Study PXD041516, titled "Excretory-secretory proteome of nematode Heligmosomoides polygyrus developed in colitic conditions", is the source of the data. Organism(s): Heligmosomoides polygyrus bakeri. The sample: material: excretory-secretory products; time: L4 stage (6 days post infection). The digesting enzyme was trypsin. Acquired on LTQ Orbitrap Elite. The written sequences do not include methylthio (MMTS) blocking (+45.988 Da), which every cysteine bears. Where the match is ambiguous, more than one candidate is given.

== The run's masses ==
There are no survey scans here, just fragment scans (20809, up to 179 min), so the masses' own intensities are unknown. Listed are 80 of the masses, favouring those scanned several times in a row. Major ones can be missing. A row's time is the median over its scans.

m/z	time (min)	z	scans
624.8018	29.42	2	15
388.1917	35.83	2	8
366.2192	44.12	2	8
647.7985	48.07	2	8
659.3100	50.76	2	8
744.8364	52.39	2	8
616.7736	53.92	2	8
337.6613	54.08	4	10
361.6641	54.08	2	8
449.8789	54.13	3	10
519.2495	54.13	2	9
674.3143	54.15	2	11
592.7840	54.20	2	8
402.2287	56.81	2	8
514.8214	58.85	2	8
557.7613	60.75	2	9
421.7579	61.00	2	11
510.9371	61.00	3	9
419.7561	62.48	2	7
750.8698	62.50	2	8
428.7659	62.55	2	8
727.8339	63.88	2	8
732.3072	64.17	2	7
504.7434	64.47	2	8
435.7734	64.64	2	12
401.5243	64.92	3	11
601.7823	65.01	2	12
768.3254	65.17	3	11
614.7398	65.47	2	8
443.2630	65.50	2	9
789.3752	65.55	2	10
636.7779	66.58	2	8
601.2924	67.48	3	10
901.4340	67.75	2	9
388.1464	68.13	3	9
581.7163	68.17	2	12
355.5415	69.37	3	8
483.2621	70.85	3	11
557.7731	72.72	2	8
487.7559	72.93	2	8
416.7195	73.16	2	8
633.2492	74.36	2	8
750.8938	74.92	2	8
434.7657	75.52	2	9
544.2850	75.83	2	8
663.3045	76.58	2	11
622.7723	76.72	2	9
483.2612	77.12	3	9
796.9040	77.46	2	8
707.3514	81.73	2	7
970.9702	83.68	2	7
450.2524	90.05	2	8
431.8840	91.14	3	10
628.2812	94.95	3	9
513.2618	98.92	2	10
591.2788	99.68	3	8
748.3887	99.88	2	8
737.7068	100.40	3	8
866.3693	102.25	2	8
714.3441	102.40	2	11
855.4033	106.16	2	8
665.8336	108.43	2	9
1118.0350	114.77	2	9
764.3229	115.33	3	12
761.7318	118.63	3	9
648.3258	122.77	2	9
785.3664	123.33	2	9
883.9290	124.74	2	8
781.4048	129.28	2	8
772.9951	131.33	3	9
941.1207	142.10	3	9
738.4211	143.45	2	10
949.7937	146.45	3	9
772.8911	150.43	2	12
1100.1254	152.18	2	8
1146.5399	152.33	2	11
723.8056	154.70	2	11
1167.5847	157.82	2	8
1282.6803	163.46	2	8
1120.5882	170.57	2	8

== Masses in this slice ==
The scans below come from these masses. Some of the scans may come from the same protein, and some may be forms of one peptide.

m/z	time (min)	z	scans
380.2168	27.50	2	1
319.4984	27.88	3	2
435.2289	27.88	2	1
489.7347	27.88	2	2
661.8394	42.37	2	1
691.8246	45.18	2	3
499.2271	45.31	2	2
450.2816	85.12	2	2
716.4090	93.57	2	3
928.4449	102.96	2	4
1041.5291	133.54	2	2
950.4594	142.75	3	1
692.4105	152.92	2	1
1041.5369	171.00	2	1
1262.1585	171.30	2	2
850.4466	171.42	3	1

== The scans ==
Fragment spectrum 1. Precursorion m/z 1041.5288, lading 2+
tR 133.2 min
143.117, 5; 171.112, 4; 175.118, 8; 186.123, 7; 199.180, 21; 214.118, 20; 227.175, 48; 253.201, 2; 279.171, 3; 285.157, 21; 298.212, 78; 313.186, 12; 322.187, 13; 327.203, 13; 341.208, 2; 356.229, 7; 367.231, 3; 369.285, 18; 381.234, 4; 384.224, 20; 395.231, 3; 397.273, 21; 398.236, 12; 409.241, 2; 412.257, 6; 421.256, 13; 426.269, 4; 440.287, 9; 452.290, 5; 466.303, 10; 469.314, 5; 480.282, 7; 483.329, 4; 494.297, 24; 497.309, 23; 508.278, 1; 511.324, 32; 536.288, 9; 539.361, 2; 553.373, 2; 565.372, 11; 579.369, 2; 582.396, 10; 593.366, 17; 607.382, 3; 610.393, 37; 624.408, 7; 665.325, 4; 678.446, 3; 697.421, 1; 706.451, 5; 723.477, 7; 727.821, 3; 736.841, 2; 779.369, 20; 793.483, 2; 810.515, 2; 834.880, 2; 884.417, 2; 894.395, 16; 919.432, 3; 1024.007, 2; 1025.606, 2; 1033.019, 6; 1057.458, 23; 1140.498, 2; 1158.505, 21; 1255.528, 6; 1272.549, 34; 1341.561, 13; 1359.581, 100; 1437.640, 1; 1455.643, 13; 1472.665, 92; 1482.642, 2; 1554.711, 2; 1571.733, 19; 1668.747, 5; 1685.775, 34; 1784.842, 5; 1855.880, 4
Candidates, best first:
1. LLAVNVLSNTYDNEDVFR - firm
Source protein: GLOBIN domain-containing protein (A0A183F3E5)
Matched peaks:
int. AV-CO: 143.12
int. AV: 171.11
y1: 175.12
int. VN-CO: 186.12
a2: 199.18
int. VN: 214.12
b2: 227.18
int. AVN: 285.16
b3: 298.21
int. VNV: 313.19
y2: 322.19
int. NVL: 327.20
int. AVNV: 384.22
y3: 421.26
int. VNVL: 426.27
a5: 483.33
b5-NH3: 494.30
b5: 511.32
y4: 536.29
a6: 582.40
b6-NH3: 593.37
b6: 610.39
y5: 665.33
b7-NH3: 706.45
b7: 723.48
y12^2: 736.84
y6: 779.37
b8-NH3: 793.48
b8: 810.52
y14-NH3^2: 834.88
y15-NH3^2: 884.42
y7: 894.40
y16-H2O^2: 919.43
b10: 1025.61
parent-NH3^2: 1033.02
y8: 1057.46
y9-H2O: 1140.50
y9: 1158.51
y10-NH3: 1255.53
y10: 1272.55
y11-H2O: 1341.56
y11: 1359.58
y12-NH3: 1455.64
y12: 1472.67
y13-NH3: 1554.71
y13: 1571.73
y14-NH3: 1668.75
y14: 1685.78
y15: 1784.84
y16: 1855.88

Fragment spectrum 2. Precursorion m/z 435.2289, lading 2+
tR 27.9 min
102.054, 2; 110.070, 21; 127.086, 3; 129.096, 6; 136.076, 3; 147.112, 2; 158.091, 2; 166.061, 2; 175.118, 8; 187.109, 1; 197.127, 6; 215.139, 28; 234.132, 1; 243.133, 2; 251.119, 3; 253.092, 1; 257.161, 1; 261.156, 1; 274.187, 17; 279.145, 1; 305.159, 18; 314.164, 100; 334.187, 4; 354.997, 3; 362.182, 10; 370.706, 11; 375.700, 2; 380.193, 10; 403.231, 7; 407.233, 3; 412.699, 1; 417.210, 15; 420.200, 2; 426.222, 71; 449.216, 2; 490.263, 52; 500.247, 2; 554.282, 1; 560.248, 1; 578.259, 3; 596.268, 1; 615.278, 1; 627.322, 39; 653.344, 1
Candidates, best first:
1. EIHSEVR - firm
Source protein: Ground-like domain-containing protein (HPBE_LOCUS11975, A0A3P8CQW0)
Matched peaks:
a1: 102.05
Imm-H: 110.07
y1-NH3: 158.09
y1: 175.12
a2: 215.14
b2: 243.13
y2-NH3: 257.16
y2: 274.19
y5-H2O^2: 305.16
y5^2: 314.16
b3-H2O: 362.18
y6^2: 370.71
b3: 380.19
y3: 403.23
parent-H2O^2: 426.22
b4-H2O: 449.22
y4: 490.26
b5-H2O: 578.26
b5: 596.27
y5: 627.32

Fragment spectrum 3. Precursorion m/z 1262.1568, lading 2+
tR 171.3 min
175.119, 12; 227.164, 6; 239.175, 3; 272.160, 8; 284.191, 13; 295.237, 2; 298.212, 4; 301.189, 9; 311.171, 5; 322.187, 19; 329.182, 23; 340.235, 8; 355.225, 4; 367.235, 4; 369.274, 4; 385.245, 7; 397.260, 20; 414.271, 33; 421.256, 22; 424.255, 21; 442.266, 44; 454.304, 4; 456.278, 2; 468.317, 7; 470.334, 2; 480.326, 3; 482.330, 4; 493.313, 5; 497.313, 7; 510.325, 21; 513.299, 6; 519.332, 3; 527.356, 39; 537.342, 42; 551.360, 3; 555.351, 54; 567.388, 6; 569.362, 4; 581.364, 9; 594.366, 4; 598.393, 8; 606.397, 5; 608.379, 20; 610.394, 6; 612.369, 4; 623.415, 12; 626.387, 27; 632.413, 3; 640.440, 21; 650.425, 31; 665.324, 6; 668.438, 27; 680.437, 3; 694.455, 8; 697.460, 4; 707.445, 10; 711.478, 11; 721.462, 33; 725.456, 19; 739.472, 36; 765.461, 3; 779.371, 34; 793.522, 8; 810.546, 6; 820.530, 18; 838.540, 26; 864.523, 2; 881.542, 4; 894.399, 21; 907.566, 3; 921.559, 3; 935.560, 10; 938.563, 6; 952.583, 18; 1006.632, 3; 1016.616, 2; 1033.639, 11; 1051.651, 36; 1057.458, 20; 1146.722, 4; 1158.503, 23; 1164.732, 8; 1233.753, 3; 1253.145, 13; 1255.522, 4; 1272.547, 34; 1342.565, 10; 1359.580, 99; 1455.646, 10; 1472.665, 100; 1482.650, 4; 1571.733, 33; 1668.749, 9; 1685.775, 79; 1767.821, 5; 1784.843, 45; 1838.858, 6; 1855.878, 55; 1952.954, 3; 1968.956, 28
Against scan 1, the neutral mass is about 441.26 Da heavier. Recurring here: that scan's y9, y10, y11, y12, y13, y14, y15 and y16. Shifted by that mass: that scan's b2 to 668.44 (b7 here), b3 to 739.47 (b8 here), b5 to 952.58 (b10 here), b6 to 1051.65 (b11 here), b7 to 1164.73 (b12 here).
Candidates, best first:
1. LGTGLLLAVNVLSNTYDNEDVFR - firm
Source protein: GLOBIN domain-containing protein (A0A183F3E5)
Matched peaks:
y1: 175.12
b3: 272.16
int. LLA: 298.21
a4: 301.19
b4-H2O: 311.17
y2: 322.19
b4: 329.18
int. TGLL: 385.25
a5: 414.27
y3: 421.26
b5-H2O: 424.26
b5: 442.27
a6: 527.36
b6-H2O: 537.34
b6: 555.35
a7: 640.44
b7-H2O: 650.43
y5: 665.32
b7: 668.44
a8: 711.48
b8-H2O: 721.46
b8: 739.47
y6: 779.37
a9: 810.55
b9-H2O: 820.53
b9: 838.54
y7: 894.40
b10-NH3: 935.56
b10: 952.58
b11-H2O: 1033.64
b11: 1051.65
y8: 1057.46
b12-H2O: 1146.72
y9: 1158.50
b12: 1164.73
b13-H2O: 1233.75
parent-H2O^2: 1253.15
y10-NH3: 1255.52
y10: 1272.55
y11-NH3: 1342.57
y11: 1359.58
y12-NH3: 1455.65
y12: 1472.67
y13: 1571.73
y14-NH3: 1668.75
y14: 1685.78
y15-NH3: 1767.82
y15: 1784.84
y16-NH3: 1838.86
y16: 1855.88
y17: 1968.96

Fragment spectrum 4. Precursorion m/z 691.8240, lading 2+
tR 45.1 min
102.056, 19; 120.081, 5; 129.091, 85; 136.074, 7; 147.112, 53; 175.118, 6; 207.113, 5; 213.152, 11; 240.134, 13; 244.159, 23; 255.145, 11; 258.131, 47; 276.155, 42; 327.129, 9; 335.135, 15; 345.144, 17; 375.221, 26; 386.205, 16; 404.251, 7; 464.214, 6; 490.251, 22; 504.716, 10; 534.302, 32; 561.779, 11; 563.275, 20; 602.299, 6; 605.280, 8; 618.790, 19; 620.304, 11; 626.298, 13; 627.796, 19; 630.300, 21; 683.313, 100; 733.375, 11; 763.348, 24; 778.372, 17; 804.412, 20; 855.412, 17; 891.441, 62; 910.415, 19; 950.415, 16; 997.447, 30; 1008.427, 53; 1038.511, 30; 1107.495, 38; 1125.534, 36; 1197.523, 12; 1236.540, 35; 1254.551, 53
Candidates, best first:
1. KGAESFSADDVEK - firm
Source protein: GLOBIN domain-containing protein (A0A183F3E5)
Matched peaks:
Imm-E: 102.06
Imm-F: 120.08
y1: 147.11
b3-NH3: 240.13
y2: 276.16
y3: 375.22
b4: 386.21
y4: 490.25
b10^2: 504.72
b6-H2O: 602.30
y5: 605.28
b6: 620.30
parent-NH3^2: 683.31
y7: 763.35
b8: 778.37
y8: 910.42
y9: 997.45
b10: 1008.43
b11: 1107.50
y11: 1197.52
b12: 1236.54
y12: 1254.55

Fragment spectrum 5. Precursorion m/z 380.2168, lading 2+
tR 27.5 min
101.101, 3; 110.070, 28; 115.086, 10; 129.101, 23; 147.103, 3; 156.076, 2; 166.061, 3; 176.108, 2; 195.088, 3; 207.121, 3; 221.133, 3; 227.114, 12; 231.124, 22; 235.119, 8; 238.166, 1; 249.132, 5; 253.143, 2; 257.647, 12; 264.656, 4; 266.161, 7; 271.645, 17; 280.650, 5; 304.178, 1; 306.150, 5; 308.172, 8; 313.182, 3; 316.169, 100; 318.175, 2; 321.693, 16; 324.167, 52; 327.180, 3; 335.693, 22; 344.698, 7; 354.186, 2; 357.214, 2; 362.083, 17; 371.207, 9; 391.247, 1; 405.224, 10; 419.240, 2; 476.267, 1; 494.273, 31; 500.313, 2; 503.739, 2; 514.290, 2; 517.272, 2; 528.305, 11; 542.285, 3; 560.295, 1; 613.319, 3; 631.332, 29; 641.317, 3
Candidates, best first:
1. KHGLPHA - firm
Source protein: GLOBIN domain-containing protein (A0A183F3E5)
Matched peaks:
Imm-H: 110.07
int. HG: 195.09
y2: 227.11
int. PH: 235.12
a2: 238.17
b2-NH3: 249.13
b2: 266.16
int. HGL: 308.17
y6^2: 316.17
y3: 324.17
b6-NH3^2: 327.18
b6^2: 335.69
parent-H2O^2: 371.21
int. HGLP: 405.22
b4-NH3: 419.24
y5: 494.27
y6: 631.33

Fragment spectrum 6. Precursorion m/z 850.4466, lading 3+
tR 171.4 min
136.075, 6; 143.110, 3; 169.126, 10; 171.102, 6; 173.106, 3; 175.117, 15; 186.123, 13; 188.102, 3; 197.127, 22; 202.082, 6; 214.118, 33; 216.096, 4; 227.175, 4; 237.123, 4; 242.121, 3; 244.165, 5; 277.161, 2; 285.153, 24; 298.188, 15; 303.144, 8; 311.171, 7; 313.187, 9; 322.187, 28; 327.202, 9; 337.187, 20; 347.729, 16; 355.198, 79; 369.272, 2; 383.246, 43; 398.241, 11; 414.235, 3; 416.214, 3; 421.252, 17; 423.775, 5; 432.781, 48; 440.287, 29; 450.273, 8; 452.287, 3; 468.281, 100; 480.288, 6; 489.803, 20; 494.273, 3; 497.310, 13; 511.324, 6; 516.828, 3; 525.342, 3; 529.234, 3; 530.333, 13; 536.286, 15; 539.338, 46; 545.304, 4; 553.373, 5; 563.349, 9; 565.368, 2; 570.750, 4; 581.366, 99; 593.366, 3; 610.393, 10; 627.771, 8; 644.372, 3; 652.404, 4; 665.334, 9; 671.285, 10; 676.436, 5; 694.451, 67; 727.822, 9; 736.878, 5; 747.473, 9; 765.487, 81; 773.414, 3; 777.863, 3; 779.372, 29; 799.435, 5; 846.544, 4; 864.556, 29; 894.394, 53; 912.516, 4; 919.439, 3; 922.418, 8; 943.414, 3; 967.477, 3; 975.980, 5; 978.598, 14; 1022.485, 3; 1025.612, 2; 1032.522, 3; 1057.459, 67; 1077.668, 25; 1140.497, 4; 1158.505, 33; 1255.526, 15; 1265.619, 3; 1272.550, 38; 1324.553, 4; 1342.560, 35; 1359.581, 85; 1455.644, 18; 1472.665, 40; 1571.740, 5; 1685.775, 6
Against scan 3, this peptide measures about 26.02 Da heavier. Recurring here: that scan's y7, y8, y9, y10, y11, y12, y13 and y14. Moved by the same mass: that scan's b4 to 355.20, b5 to 468.28, b6 to 581.37, b7 to 694.45, b8 to 765.49.
Candidates, best first:
1. (+26)-LGTGLLLAVNVLSNTYDNEDVFR - tentative
Source protein: GLOBIN domain-containing protein (A0A183F3E5), if the peptide is right
Matched peaks:
Imm-Y: 136.08
y1: 175.12
int. VN-CO: 186.12
b2: 197.13
int. SN: 202.08
int. VN: 214.12
int. LL: 227.18
int. VNV: 313.19
y2: 322.19
a4: 327.20
b4-H2O: 337.19
b4: 355.20
int. LAVN: 398.24
int. NVLS: 414.24
int. LSNT: 416.21
y3: 421.25
a5: 440.29
b5-H2O: 450.27
b5: 468.28
y8^2: 529.23
y4: 536.29
a6: 553.37
b6-H2O: 563.35
y9-H2O^2: 570.75
b6: 581.37
y10-H2O^2: 627.77
y11-H2O^2: 671.29
b7-H2O: 676.44
b7: 694.45
b8-H2O: 747.47
b8: 765.49
y13-NH3^2: 777.86
y6: 779.37
b9-H2O: 846.54
b9: 864.56
y7: 894.39
y16-H2O^2: 919.44
y17-H2O^2: 975.98
b10: 978.60
y18-H2O^2: 1032.52
y8: 1057.46
b11: 1077.67
y9-H2O: 1140.50
y9: 1158.51
y10-NH3: 1255.53
y10: 1272.55
y11-NH3: 1342.56
y11: 1359.58
y12-NH3: 1455.64
y12: 1472.67
y13: 1571.74
y14: 1685.78

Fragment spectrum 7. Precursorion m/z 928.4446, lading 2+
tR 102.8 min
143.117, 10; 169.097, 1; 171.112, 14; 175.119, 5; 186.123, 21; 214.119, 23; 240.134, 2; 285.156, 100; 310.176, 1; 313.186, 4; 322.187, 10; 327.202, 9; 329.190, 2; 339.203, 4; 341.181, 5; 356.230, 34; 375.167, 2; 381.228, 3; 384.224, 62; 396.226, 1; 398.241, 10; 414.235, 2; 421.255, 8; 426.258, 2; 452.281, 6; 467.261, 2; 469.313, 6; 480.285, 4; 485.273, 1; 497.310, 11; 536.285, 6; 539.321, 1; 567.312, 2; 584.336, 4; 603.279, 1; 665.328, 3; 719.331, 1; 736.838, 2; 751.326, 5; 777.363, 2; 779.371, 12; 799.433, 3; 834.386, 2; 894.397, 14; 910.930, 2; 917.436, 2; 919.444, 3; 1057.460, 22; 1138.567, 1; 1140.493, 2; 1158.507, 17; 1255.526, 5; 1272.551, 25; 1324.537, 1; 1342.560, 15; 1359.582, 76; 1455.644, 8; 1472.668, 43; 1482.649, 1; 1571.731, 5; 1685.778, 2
Against scan 1, this peptide measures about 226.17 Da lighter. The peaks in common include scan 1's y8, y9, y10, y11, y12, y12^2, y13 and y14. Moved by the same mass: that scan's b5 to 285.16 (b3 here), b6 to 384.22 (b4 here), b7 to 497.31 (b5 here), b8 to 584.34 (b6 here), b10 to 799.43 (b8 here).
Candidates, best first:
1. AVNVLSNTYDNEDVFR - firm
Source protein: GLOBIN domain-containing protein (A0A183F3E5)
Matched peaks:
a2: 143.12
b2: 171.11
y1: 175.12
int. VN-CO: 186.12
int. VN: 214.12
b3: 285.16
int. VNV: 313.19
y2: 322.19
int. NVL: 327.20
a4: 356.23
b4: 384.22
int. NVLS: 414.24
y3: 421.26
a5: 469.31
b5-NH3: 480.29
b5: 497.31
y4: 536.29
b6-NH3: 567.31
b6: 584.34
y5: 665.33
y12^2: 736.84
y13-H2O^2: 777.36
y6: 779.37
b8: 799.43
y14-H2O^2: 834.39
y7: 894.40
parent-H2O^2: 919.44
y8: 1057.46
y9-H2O: 1140.49
y9: 1158.51
y10-NH3: 1255.53
y10: 1272.55
y11-NH3: 1342.56
y11: 1359.58
y12-NH3: 1455.64
y12: 1472.67
y13: 1571.73
y14: 1685.78

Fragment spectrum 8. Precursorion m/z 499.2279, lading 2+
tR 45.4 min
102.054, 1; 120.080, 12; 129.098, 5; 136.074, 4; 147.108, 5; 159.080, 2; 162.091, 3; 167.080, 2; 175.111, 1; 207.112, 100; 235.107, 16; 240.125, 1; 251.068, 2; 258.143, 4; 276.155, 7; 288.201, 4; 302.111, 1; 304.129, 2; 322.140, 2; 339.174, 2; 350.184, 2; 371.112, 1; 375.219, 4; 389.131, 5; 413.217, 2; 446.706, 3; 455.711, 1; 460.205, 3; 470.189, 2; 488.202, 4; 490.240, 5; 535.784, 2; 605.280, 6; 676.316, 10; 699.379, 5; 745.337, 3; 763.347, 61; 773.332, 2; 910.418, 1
Against scan 4, this peptide measures about 385.19 Da lighter. The peaks in common include that scan's y2, y5, y7 and y8. Shifted by that mass: scan 4's b6 to 235.11 (b2 here).
Candidates, best first:
1. SFSADDVEK - firm
Source protein: GLOBIN domain-containing protein (A0A183F3E5)
Matched peaks:
Imm-E: 102.05
Imm-F: 120.08
a2: 207.11
b2: 235.11
y2-H2O: 258.14
y2: 276.16
b3-H2O: 304.13
b3: 322.14
int. SADD: 389.13
y8-H2O^2: 446.71
y8^2: 455.71
y5: 605.28
y6: 676.32
y7-H2O: 745.34
y7: 763.35
y8: 910.42

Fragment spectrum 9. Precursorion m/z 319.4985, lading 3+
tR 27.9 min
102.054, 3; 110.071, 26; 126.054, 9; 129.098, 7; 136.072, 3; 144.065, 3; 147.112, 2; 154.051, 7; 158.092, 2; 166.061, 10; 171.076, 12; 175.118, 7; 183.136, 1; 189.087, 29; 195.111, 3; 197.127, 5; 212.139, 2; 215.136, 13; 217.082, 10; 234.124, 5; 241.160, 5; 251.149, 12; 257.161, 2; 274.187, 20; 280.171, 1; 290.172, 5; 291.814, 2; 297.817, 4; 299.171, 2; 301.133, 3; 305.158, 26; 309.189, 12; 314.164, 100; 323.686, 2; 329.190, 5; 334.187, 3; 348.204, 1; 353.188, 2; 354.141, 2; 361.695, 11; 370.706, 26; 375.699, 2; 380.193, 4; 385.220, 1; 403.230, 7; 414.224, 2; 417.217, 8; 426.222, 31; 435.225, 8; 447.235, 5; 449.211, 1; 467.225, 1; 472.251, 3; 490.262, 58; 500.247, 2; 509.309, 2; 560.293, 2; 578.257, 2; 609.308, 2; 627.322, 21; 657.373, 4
Compared with scan 2, this peptide measures about 87.03 Da heavier. The peaks in common include that scan's y1, y2, y3, y4, y5, y5^2 and y6^2. Shifted by that mass: scan 2's b3 to 467.23 (b4 here).
Candidates, best first:
1. SEIHSEVR - firm
Source protein: Ground-like domain-containing protein (HPBE_LOCUS11975, A0A3P8CQW0)
Matched peaks:
Imm-E: 102.05
Imm-H: 110.07
y1-NH3: 158.09
y1: 175.12
a2: 189.09
b2: 217.08
int. IH: 251.15
y2-NH3: 257.16
y2: 274.19
y5-H2O^2: 305.16
y5^2: 314.16
int. HSE: 354.14
y6^2: 370.71
int. EIH: 380.19
y3-H2O: 385.22
y3: 403.23
y7-H2O^2: 426.22
y7^2: 435.23
b4-H2O: 449.21
b4: 467.23
y4-H2O: 472.25
y4: 490.26
y5-H2O: 609.31
y5: 627.32

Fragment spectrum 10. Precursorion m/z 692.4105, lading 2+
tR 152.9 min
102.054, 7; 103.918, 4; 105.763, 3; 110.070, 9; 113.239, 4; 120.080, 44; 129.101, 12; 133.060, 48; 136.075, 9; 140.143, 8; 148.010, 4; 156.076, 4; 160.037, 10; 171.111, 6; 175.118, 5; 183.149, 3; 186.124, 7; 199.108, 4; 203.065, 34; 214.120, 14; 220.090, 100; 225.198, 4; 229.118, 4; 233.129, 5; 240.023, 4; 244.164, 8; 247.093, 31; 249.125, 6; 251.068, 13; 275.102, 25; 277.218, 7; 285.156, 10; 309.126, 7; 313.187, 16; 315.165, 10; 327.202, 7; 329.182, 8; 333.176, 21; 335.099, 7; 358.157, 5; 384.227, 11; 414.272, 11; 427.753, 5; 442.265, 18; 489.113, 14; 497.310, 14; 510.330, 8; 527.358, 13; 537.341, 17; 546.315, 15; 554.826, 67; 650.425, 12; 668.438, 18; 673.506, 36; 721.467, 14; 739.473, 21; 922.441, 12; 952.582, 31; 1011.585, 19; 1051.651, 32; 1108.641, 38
Relative to scan 3, the neutral mass is about 1139.49 Da lighter. Recurring here: that scan's b4, b5, b7, b8, b10 and b11. Moved by the same mass: that scan's y11 to 220.09 (y2 here), y12 to 333.18 (y3 here).
Candidates, best first:
1. LGTGLLLAVNVLSN - firm
Source protein: GLOBIN domain-containing protein (A0A183F3E5)
Matched peaks:
y1: 133.06
b2: 171.11
int. VN-CO: 186.12
y2-NH3: 203.07
int. VN: 214.12
y2: 220.09
a3: 244.16
int. AVN: 285.16
int. VNV: 313.19
y3-H2O: 315.17
int. NVL: 327.20
b4: 329.18
y3: 333.18
int. AVNV: 384.23
a5: 414.27
b5: 442.27
b6-H2O: 537.34
b7-H2O: 650.43
b7: 668.44
b8-H2O: 721.47
b8: 739.47
b10: 952.58
b11: 1051.65

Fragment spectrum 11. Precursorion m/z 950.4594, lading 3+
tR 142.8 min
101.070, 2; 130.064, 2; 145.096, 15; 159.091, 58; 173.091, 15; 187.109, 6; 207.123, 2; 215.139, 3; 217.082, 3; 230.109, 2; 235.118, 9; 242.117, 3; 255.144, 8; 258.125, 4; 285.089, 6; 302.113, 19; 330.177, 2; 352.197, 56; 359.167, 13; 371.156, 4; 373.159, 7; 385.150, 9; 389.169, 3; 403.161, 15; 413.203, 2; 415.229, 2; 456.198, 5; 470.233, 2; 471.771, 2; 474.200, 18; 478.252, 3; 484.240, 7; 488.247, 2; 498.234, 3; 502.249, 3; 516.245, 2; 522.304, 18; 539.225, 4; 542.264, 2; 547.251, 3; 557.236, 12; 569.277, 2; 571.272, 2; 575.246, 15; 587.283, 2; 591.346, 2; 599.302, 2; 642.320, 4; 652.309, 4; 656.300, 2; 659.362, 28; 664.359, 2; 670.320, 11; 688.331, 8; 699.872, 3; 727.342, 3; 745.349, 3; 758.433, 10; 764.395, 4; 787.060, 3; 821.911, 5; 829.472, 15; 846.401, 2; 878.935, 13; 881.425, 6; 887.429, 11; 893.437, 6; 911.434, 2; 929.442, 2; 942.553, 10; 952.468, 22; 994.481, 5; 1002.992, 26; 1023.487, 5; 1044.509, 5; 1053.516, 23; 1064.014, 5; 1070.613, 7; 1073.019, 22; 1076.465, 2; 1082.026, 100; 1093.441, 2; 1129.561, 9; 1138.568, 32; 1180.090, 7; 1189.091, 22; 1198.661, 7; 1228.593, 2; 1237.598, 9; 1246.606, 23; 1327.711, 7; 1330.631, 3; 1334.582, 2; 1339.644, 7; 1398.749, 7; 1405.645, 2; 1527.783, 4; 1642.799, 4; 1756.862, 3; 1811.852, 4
Candidates, best first:
1. TAWDTLGTTFNDEAQQQLAVHGLPHV - good
Source protein: GLOBIN domain-containing protein (HPBE_LOCUS7986, A0A183FL83)
Matched peaks:
Imm-Q: 101.07
a2: 145.10
Imm-W: 159.09
b2: 173.09
int. PH-CO: 207.12
int. TL: 215.14
int. DT: 217.08
int. PH: 235.12
y2: 255.14
int. AW: 258.13
int. WD: 302.11
y3: 352.20
b3: 359.17
int. WDT-H2O: 385.15
int. WDT: 403.16
b4: 474.20
int. WDTL: 516.25
y5: 522.30
a5: 547.25
b5-H2O: 557.24
b5: 575.25
y6: 659.36
b6-H2O: 670.32
b6: 688.33
b7-H2O: 727.34
b7: 745.35
y7: 758.43
y8: 829.47
b8: 846.40
b9-H2O: 929.44
y9: 942.55
y19-NH3^2: 1044.51
y10: 1070.61
y20-NH3^2: 1073.02
y21-NH3^2: 1129.56
y22-NH3^2: 1180.09
y11: 1198.66
y23-NH3^2: 1237.60
y24-NH3^2: 1330.63

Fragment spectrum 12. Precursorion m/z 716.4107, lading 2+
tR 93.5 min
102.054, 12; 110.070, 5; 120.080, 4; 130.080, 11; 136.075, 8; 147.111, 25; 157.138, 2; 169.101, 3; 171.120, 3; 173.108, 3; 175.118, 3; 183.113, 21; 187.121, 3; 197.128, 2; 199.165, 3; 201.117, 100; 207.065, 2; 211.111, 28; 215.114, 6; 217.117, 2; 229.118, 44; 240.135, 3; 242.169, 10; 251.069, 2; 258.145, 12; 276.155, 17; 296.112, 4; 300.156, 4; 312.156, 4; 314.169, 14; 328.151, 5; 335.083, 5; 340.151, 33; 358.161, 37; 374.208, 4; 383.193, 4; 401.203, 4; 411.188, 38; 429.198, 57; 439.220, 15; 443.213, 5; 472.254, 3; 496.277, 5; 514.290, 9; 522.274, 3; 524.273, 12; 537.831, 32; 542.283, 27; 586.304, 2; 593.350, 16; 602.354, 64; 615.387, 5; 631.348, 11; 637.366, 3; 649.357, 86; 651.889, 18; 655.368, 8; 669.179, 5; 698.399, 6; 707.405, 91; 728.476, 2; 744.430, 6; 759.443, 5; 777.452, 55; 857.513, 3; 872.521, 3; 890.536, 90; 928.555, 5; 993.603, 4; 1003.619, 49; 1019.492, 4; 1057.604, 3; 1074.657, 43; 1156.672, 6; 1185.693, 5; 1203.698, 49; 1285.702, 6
Candidates, best first:
1. EVEAILKPIYEK - firm
Source protein: DUF4440 domain-containing protein (HPBE_LOCUS6448, A0A183FHZ5)
Matched peaks:
a1: 102.05
Imm-Y: 136.08
y1: 147.11
b2-H2O: 211.11
b2: 229.12
y2-H2O: 258.15
y2: 276.16
int. VEA: 300.16
int. EAI: 314.17
b3-H2O: 340.15
b3: 358.16
int. PIY: 374.21
a4: 401.20
b4-H2O: 411.19
b4: 429.20
y3: 439.22
a5: 514.29
b5-H2O: 524.27
y9^2: 537.83
b5: 542.28
y10-H2O^2: 593.35
y10^2: 602.35
y5-H2O: 631.35
y5: 649.36
y11^2: 651.89
b6: 655.37
parent-H2O^2: 707.41
y6-H2O: 759.44
y6: 777.45
y7-H2O: 872.52
y7: 890.54
b9: 993.60
y8: 1003.62
y9: 1074.66
b10: 1156.67
y10-H2O: 1185.69
y10: 1203.70
b11: 1285.70

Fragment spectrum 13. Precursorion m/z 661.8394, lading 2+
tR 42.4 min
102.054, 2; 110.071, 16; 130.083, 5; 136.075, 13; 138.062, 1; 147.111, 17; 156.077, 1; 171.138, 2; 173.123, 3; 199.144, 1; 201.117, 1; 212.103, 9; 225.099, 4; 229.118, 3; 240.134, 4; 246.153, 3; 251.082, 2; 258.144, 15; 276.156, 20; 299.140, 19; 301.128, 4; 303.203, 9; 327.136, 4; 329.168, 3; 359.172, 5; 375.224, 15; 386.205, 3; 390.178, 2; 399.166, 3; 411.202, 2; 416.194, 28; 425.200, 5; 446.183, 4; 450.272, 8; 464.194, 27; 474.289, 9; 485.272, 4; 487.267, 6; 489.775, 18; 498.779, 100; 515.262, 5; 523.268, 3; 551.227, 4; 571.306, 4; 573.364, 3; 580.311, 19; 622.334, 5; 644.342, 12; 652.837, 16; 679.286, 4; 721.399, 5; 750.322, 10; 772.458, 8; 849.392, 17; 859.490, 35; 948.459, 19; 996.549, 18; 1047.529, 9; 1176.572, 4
Candidates, best first:
1. YYHSQAVVVEK - firm
Source protein: DUF4440 domain-containing protein (HPBE_LOCUS6448, A0A183FHZ5)
Matched peaks:
Imm-E: 102.05
Imm-H: 110.07
Imm-Y: 136.08
y1: 147.11
int. VV: 199.14
int. HS: 225.10
int. VE: 229.12
y2-H2O: 258.14
y2: 276.16
a2: 299.14
int. YH: 301.13
b2: 327.14
y3: 375.22
int. SQAV: 386.21
b7-H2O^2: 416.19
b7^2: 425.20
b3-H2O: 446.18
b3: 464.19
y4: 474.29
y9-H2O^2: 489.78
y9^2: 498.78
b9-H2O^2: 515.26
b4: 551.23
y10-H2O^2: 571.31
y5: 573.36
y10^2: 580.31
parent-H2O^2: 652.84
b5: 679.29
b6: 750.32
y7: 772.46
b7: 849.39
y8: 859.49
b8: 948.46
y9: 996.55
b9: 1047.53
b10: 1176.57

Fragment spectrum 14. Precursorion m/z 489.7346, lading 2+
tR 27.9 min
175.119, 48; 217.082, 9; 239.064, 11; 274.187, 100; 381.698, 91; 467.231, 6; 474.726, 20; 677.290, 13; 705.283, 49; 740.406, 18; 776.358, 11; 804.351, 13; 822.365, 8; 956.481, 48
Compared with scan 9, this peptide measures about 21.98 Da heavier. Recurring here: scan 9's b2, y1 and y2. Moved by the same mass, divided by the ion's charge: that scan's y6^2 to 381.70.
Candidates, best first:
1. SEIHSEVR with a sodium ion in place of a proton (+21.982 Da) (unlocalised) - good
Source protein: Ground-like domain-containing protein (HPBE_LOCUS11975, A0A3P8CQW0)
Matched peaks:
y1: 175.12
b2: 217.08
int. SE(na): 239.06
y2: 274.19
y6^2: 381.70
a6: 677.29
b6: 705.28
a7: 776.36
b7: 804.35

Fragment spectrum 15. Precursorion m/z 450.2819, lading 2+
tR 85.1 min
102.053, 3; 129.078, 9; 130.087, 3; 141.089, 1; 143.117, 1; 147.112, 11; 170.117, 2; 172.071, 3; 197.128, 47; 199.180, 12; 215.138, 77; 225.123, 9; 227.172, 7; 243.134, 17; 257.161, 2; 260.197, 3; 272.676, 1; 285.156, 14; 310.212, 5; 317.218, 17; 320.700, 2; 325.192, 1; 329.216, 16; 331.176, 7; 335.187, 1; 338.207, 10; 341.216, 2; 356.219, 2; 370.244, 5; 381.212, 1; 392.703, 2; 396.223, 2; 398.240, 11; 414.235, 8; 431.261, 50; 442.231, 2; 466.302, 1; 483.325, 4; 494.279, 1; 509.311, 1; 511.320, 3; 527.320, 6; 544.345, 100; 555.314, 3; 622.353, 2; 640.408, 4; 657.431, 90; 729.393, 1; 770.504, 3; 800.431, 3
Candidates, best first:
1. EIILNGIK - firm
Source protein: Ground-like domain-containing protein (HPBE_LOCUS11975, A0A3P8CQW0)
Matched peaks:
a1: 102.05
y1-NH3: 130.09
y1: 147.11
int. NG: 172.07
a2: 215.14
b2-H2O: 225.12
b2: 243.13
y2: 260.20
y5^2: 272.68
int. LNG: 285.16
y3: 317.22
y6^2: 329.22
b3-H2O: 338.21
int. ILN: 341.22
b3: 356.22
int. ILNG: 398.24
y4-NH3: 414.24
y4: 431.26
y5-NH3: 527.32
y5: 544.35
b6-H2O: 622.35
y6-NH3: 640.41
y6: 657.43

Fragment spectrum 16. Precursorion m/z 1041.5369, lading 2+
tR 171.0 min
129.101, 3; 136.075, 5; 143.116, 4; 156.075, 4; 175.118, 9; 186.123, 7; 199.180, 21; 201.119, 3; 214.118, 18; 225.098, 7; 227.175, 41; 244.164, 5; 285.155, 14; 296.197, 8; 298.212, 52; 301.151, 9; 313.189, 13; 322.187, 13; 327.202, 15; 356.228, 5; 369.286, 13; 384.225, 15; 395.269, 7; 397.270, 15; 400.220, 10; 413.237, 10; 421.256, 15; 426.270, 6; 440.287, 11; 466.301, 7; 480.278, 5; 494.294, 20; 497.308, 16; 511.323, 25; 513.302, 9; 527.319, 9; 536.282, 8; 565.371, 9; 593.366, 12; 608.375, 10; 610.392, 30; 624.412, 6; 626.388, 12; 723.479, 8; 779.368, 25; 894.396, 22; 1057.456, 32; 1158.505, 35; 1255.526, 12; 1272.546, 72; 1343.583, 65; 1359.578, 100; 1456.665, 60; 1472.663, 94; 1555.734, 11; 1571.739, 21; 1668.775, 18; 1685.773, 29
The same precursor as scan 1, but 38 min later. Recurring here: that scan's y7, y8, y9, y10, y11, y12, y13 and y14.
Candidates, best first:
1. LLAVNVLSNTYDNEDVFR - good
Source protein: GLOBIN domain-containing protein (A0A183F3E5)
Matched peaks:
Imm-Y: 136.08
y1: 175.12
int. VN-CO: 186.12
a2: 199.18
int. VN: 214.12
b2: 227.18
int. AVN: 285.16
b3: 298.21
int. VNV: 313.19
y2: 322.19
int. NVL: 327.20
int. AVNV: 384.23
y3: 421.26
int. VNVL: 426.27
b5-NH3: 494.29
b5: 511.32
y4: 536.28
b6-NH3: 593.37
b6: 610.39
b7: 723.48
y6: 779.37
y7: 894.40
y8: 1057.46
y9: 1158.51
y10-NH3: 1255.53
y10: 1272.55
y11: 1359.58
y12: 1472.66
y13: 1571.74
y14: 1685.77

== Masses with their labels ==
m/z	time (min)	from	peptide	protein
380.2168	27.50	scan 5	KHGLPHA	GLOBIN domain-containing protein (A0A183F3E5)
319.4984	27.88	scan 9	SEIHSEVR	Ground-like domain-containing protein (A0A3P8CQW0)
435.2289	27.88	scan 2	EIHSEVR	Ground-like domain-containing protein (A0A3P8CQW0)
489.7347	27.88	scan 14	SEIHSEVR, carrying a sodium ion in place of a proton (+21.982 Da) at an undetermined site	Ground-like domain-containing protein (A0A3P8CQW0)
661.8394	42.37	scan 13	YYHSQAVVVEK	DUF4440 domain-containing protein (A0A183FHZ5)
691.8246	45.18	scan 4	KGAESFSADDVEK	GLOBIN domain-containing protein (A0A183F3E5)
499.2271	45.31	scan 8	SFSADDVEK	GLOBIN domain-containing protein (A0A183F3E5)
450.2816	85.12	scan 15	EIILNGIK	Ground-like domain-containing protein (A0A3P8CQW0)
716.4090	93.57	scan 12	EVEAILKPIYEK	DUF4440 domain-containing protein (A0A183FHZ5)
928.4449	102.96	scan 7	AVNVLSNTYDNEDVFR	GLOBIN domain-containing protein (A0A183F3E5)
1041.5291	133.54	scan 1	LLAVNVLSNTYDNEDVFR	GLOBIN domain-containing protein (A0A183F3E5)
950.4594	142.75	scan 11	TAWDTLGTTFNDEAQQQLAVHGLPHV	GLOBIN domain-containing protein (A0A183FL83)
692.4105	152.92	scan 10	LGTGLLLAVNVLSN	GLOBIN domain-containing protein (A0A183F3E5)
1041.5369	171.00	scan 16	LLAVNVLSNTYDNEDVFR	GLOBIN domain-containing protein (A0A183F3E5)
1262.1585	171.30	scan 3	LGTGLLLAVNVLSNTYDNEDVFR	GLOBIN domain-containing protein (A0A183F3E5)
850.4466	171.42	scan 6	(+26)-LGTGLLLAVNVLSNTYDNEDVFR (uncertain)	GLOBIN domain-containing protein (A0A183F3E5), if the peptide is right

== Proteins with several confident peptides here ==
- Scans 1, 3, 4, 5, 7, 8, 10 and 16: 7 peptides of GLOBIN domain-containing protein (A0A183F3E5). These scans cover residues 35-47, 54-76 and 139-145 of its 145 residues. Scan 6 may belong here too.
- Scans 2, 9, 14 and 15: 3 peptides of Ground-like domain-containing protein (HPBE_LOCUS11975, A0A3P8CQW0). These scans cover residues 86-93 and 101-108 of its 149 residues.
- Scans 12 and 13: 2 peptides of DUF4440 domain-containing protein (HPBE_LOCUS6448, A0A183FHZ5). These scans cover residues 72-83 and 99-109 of its 190 residues.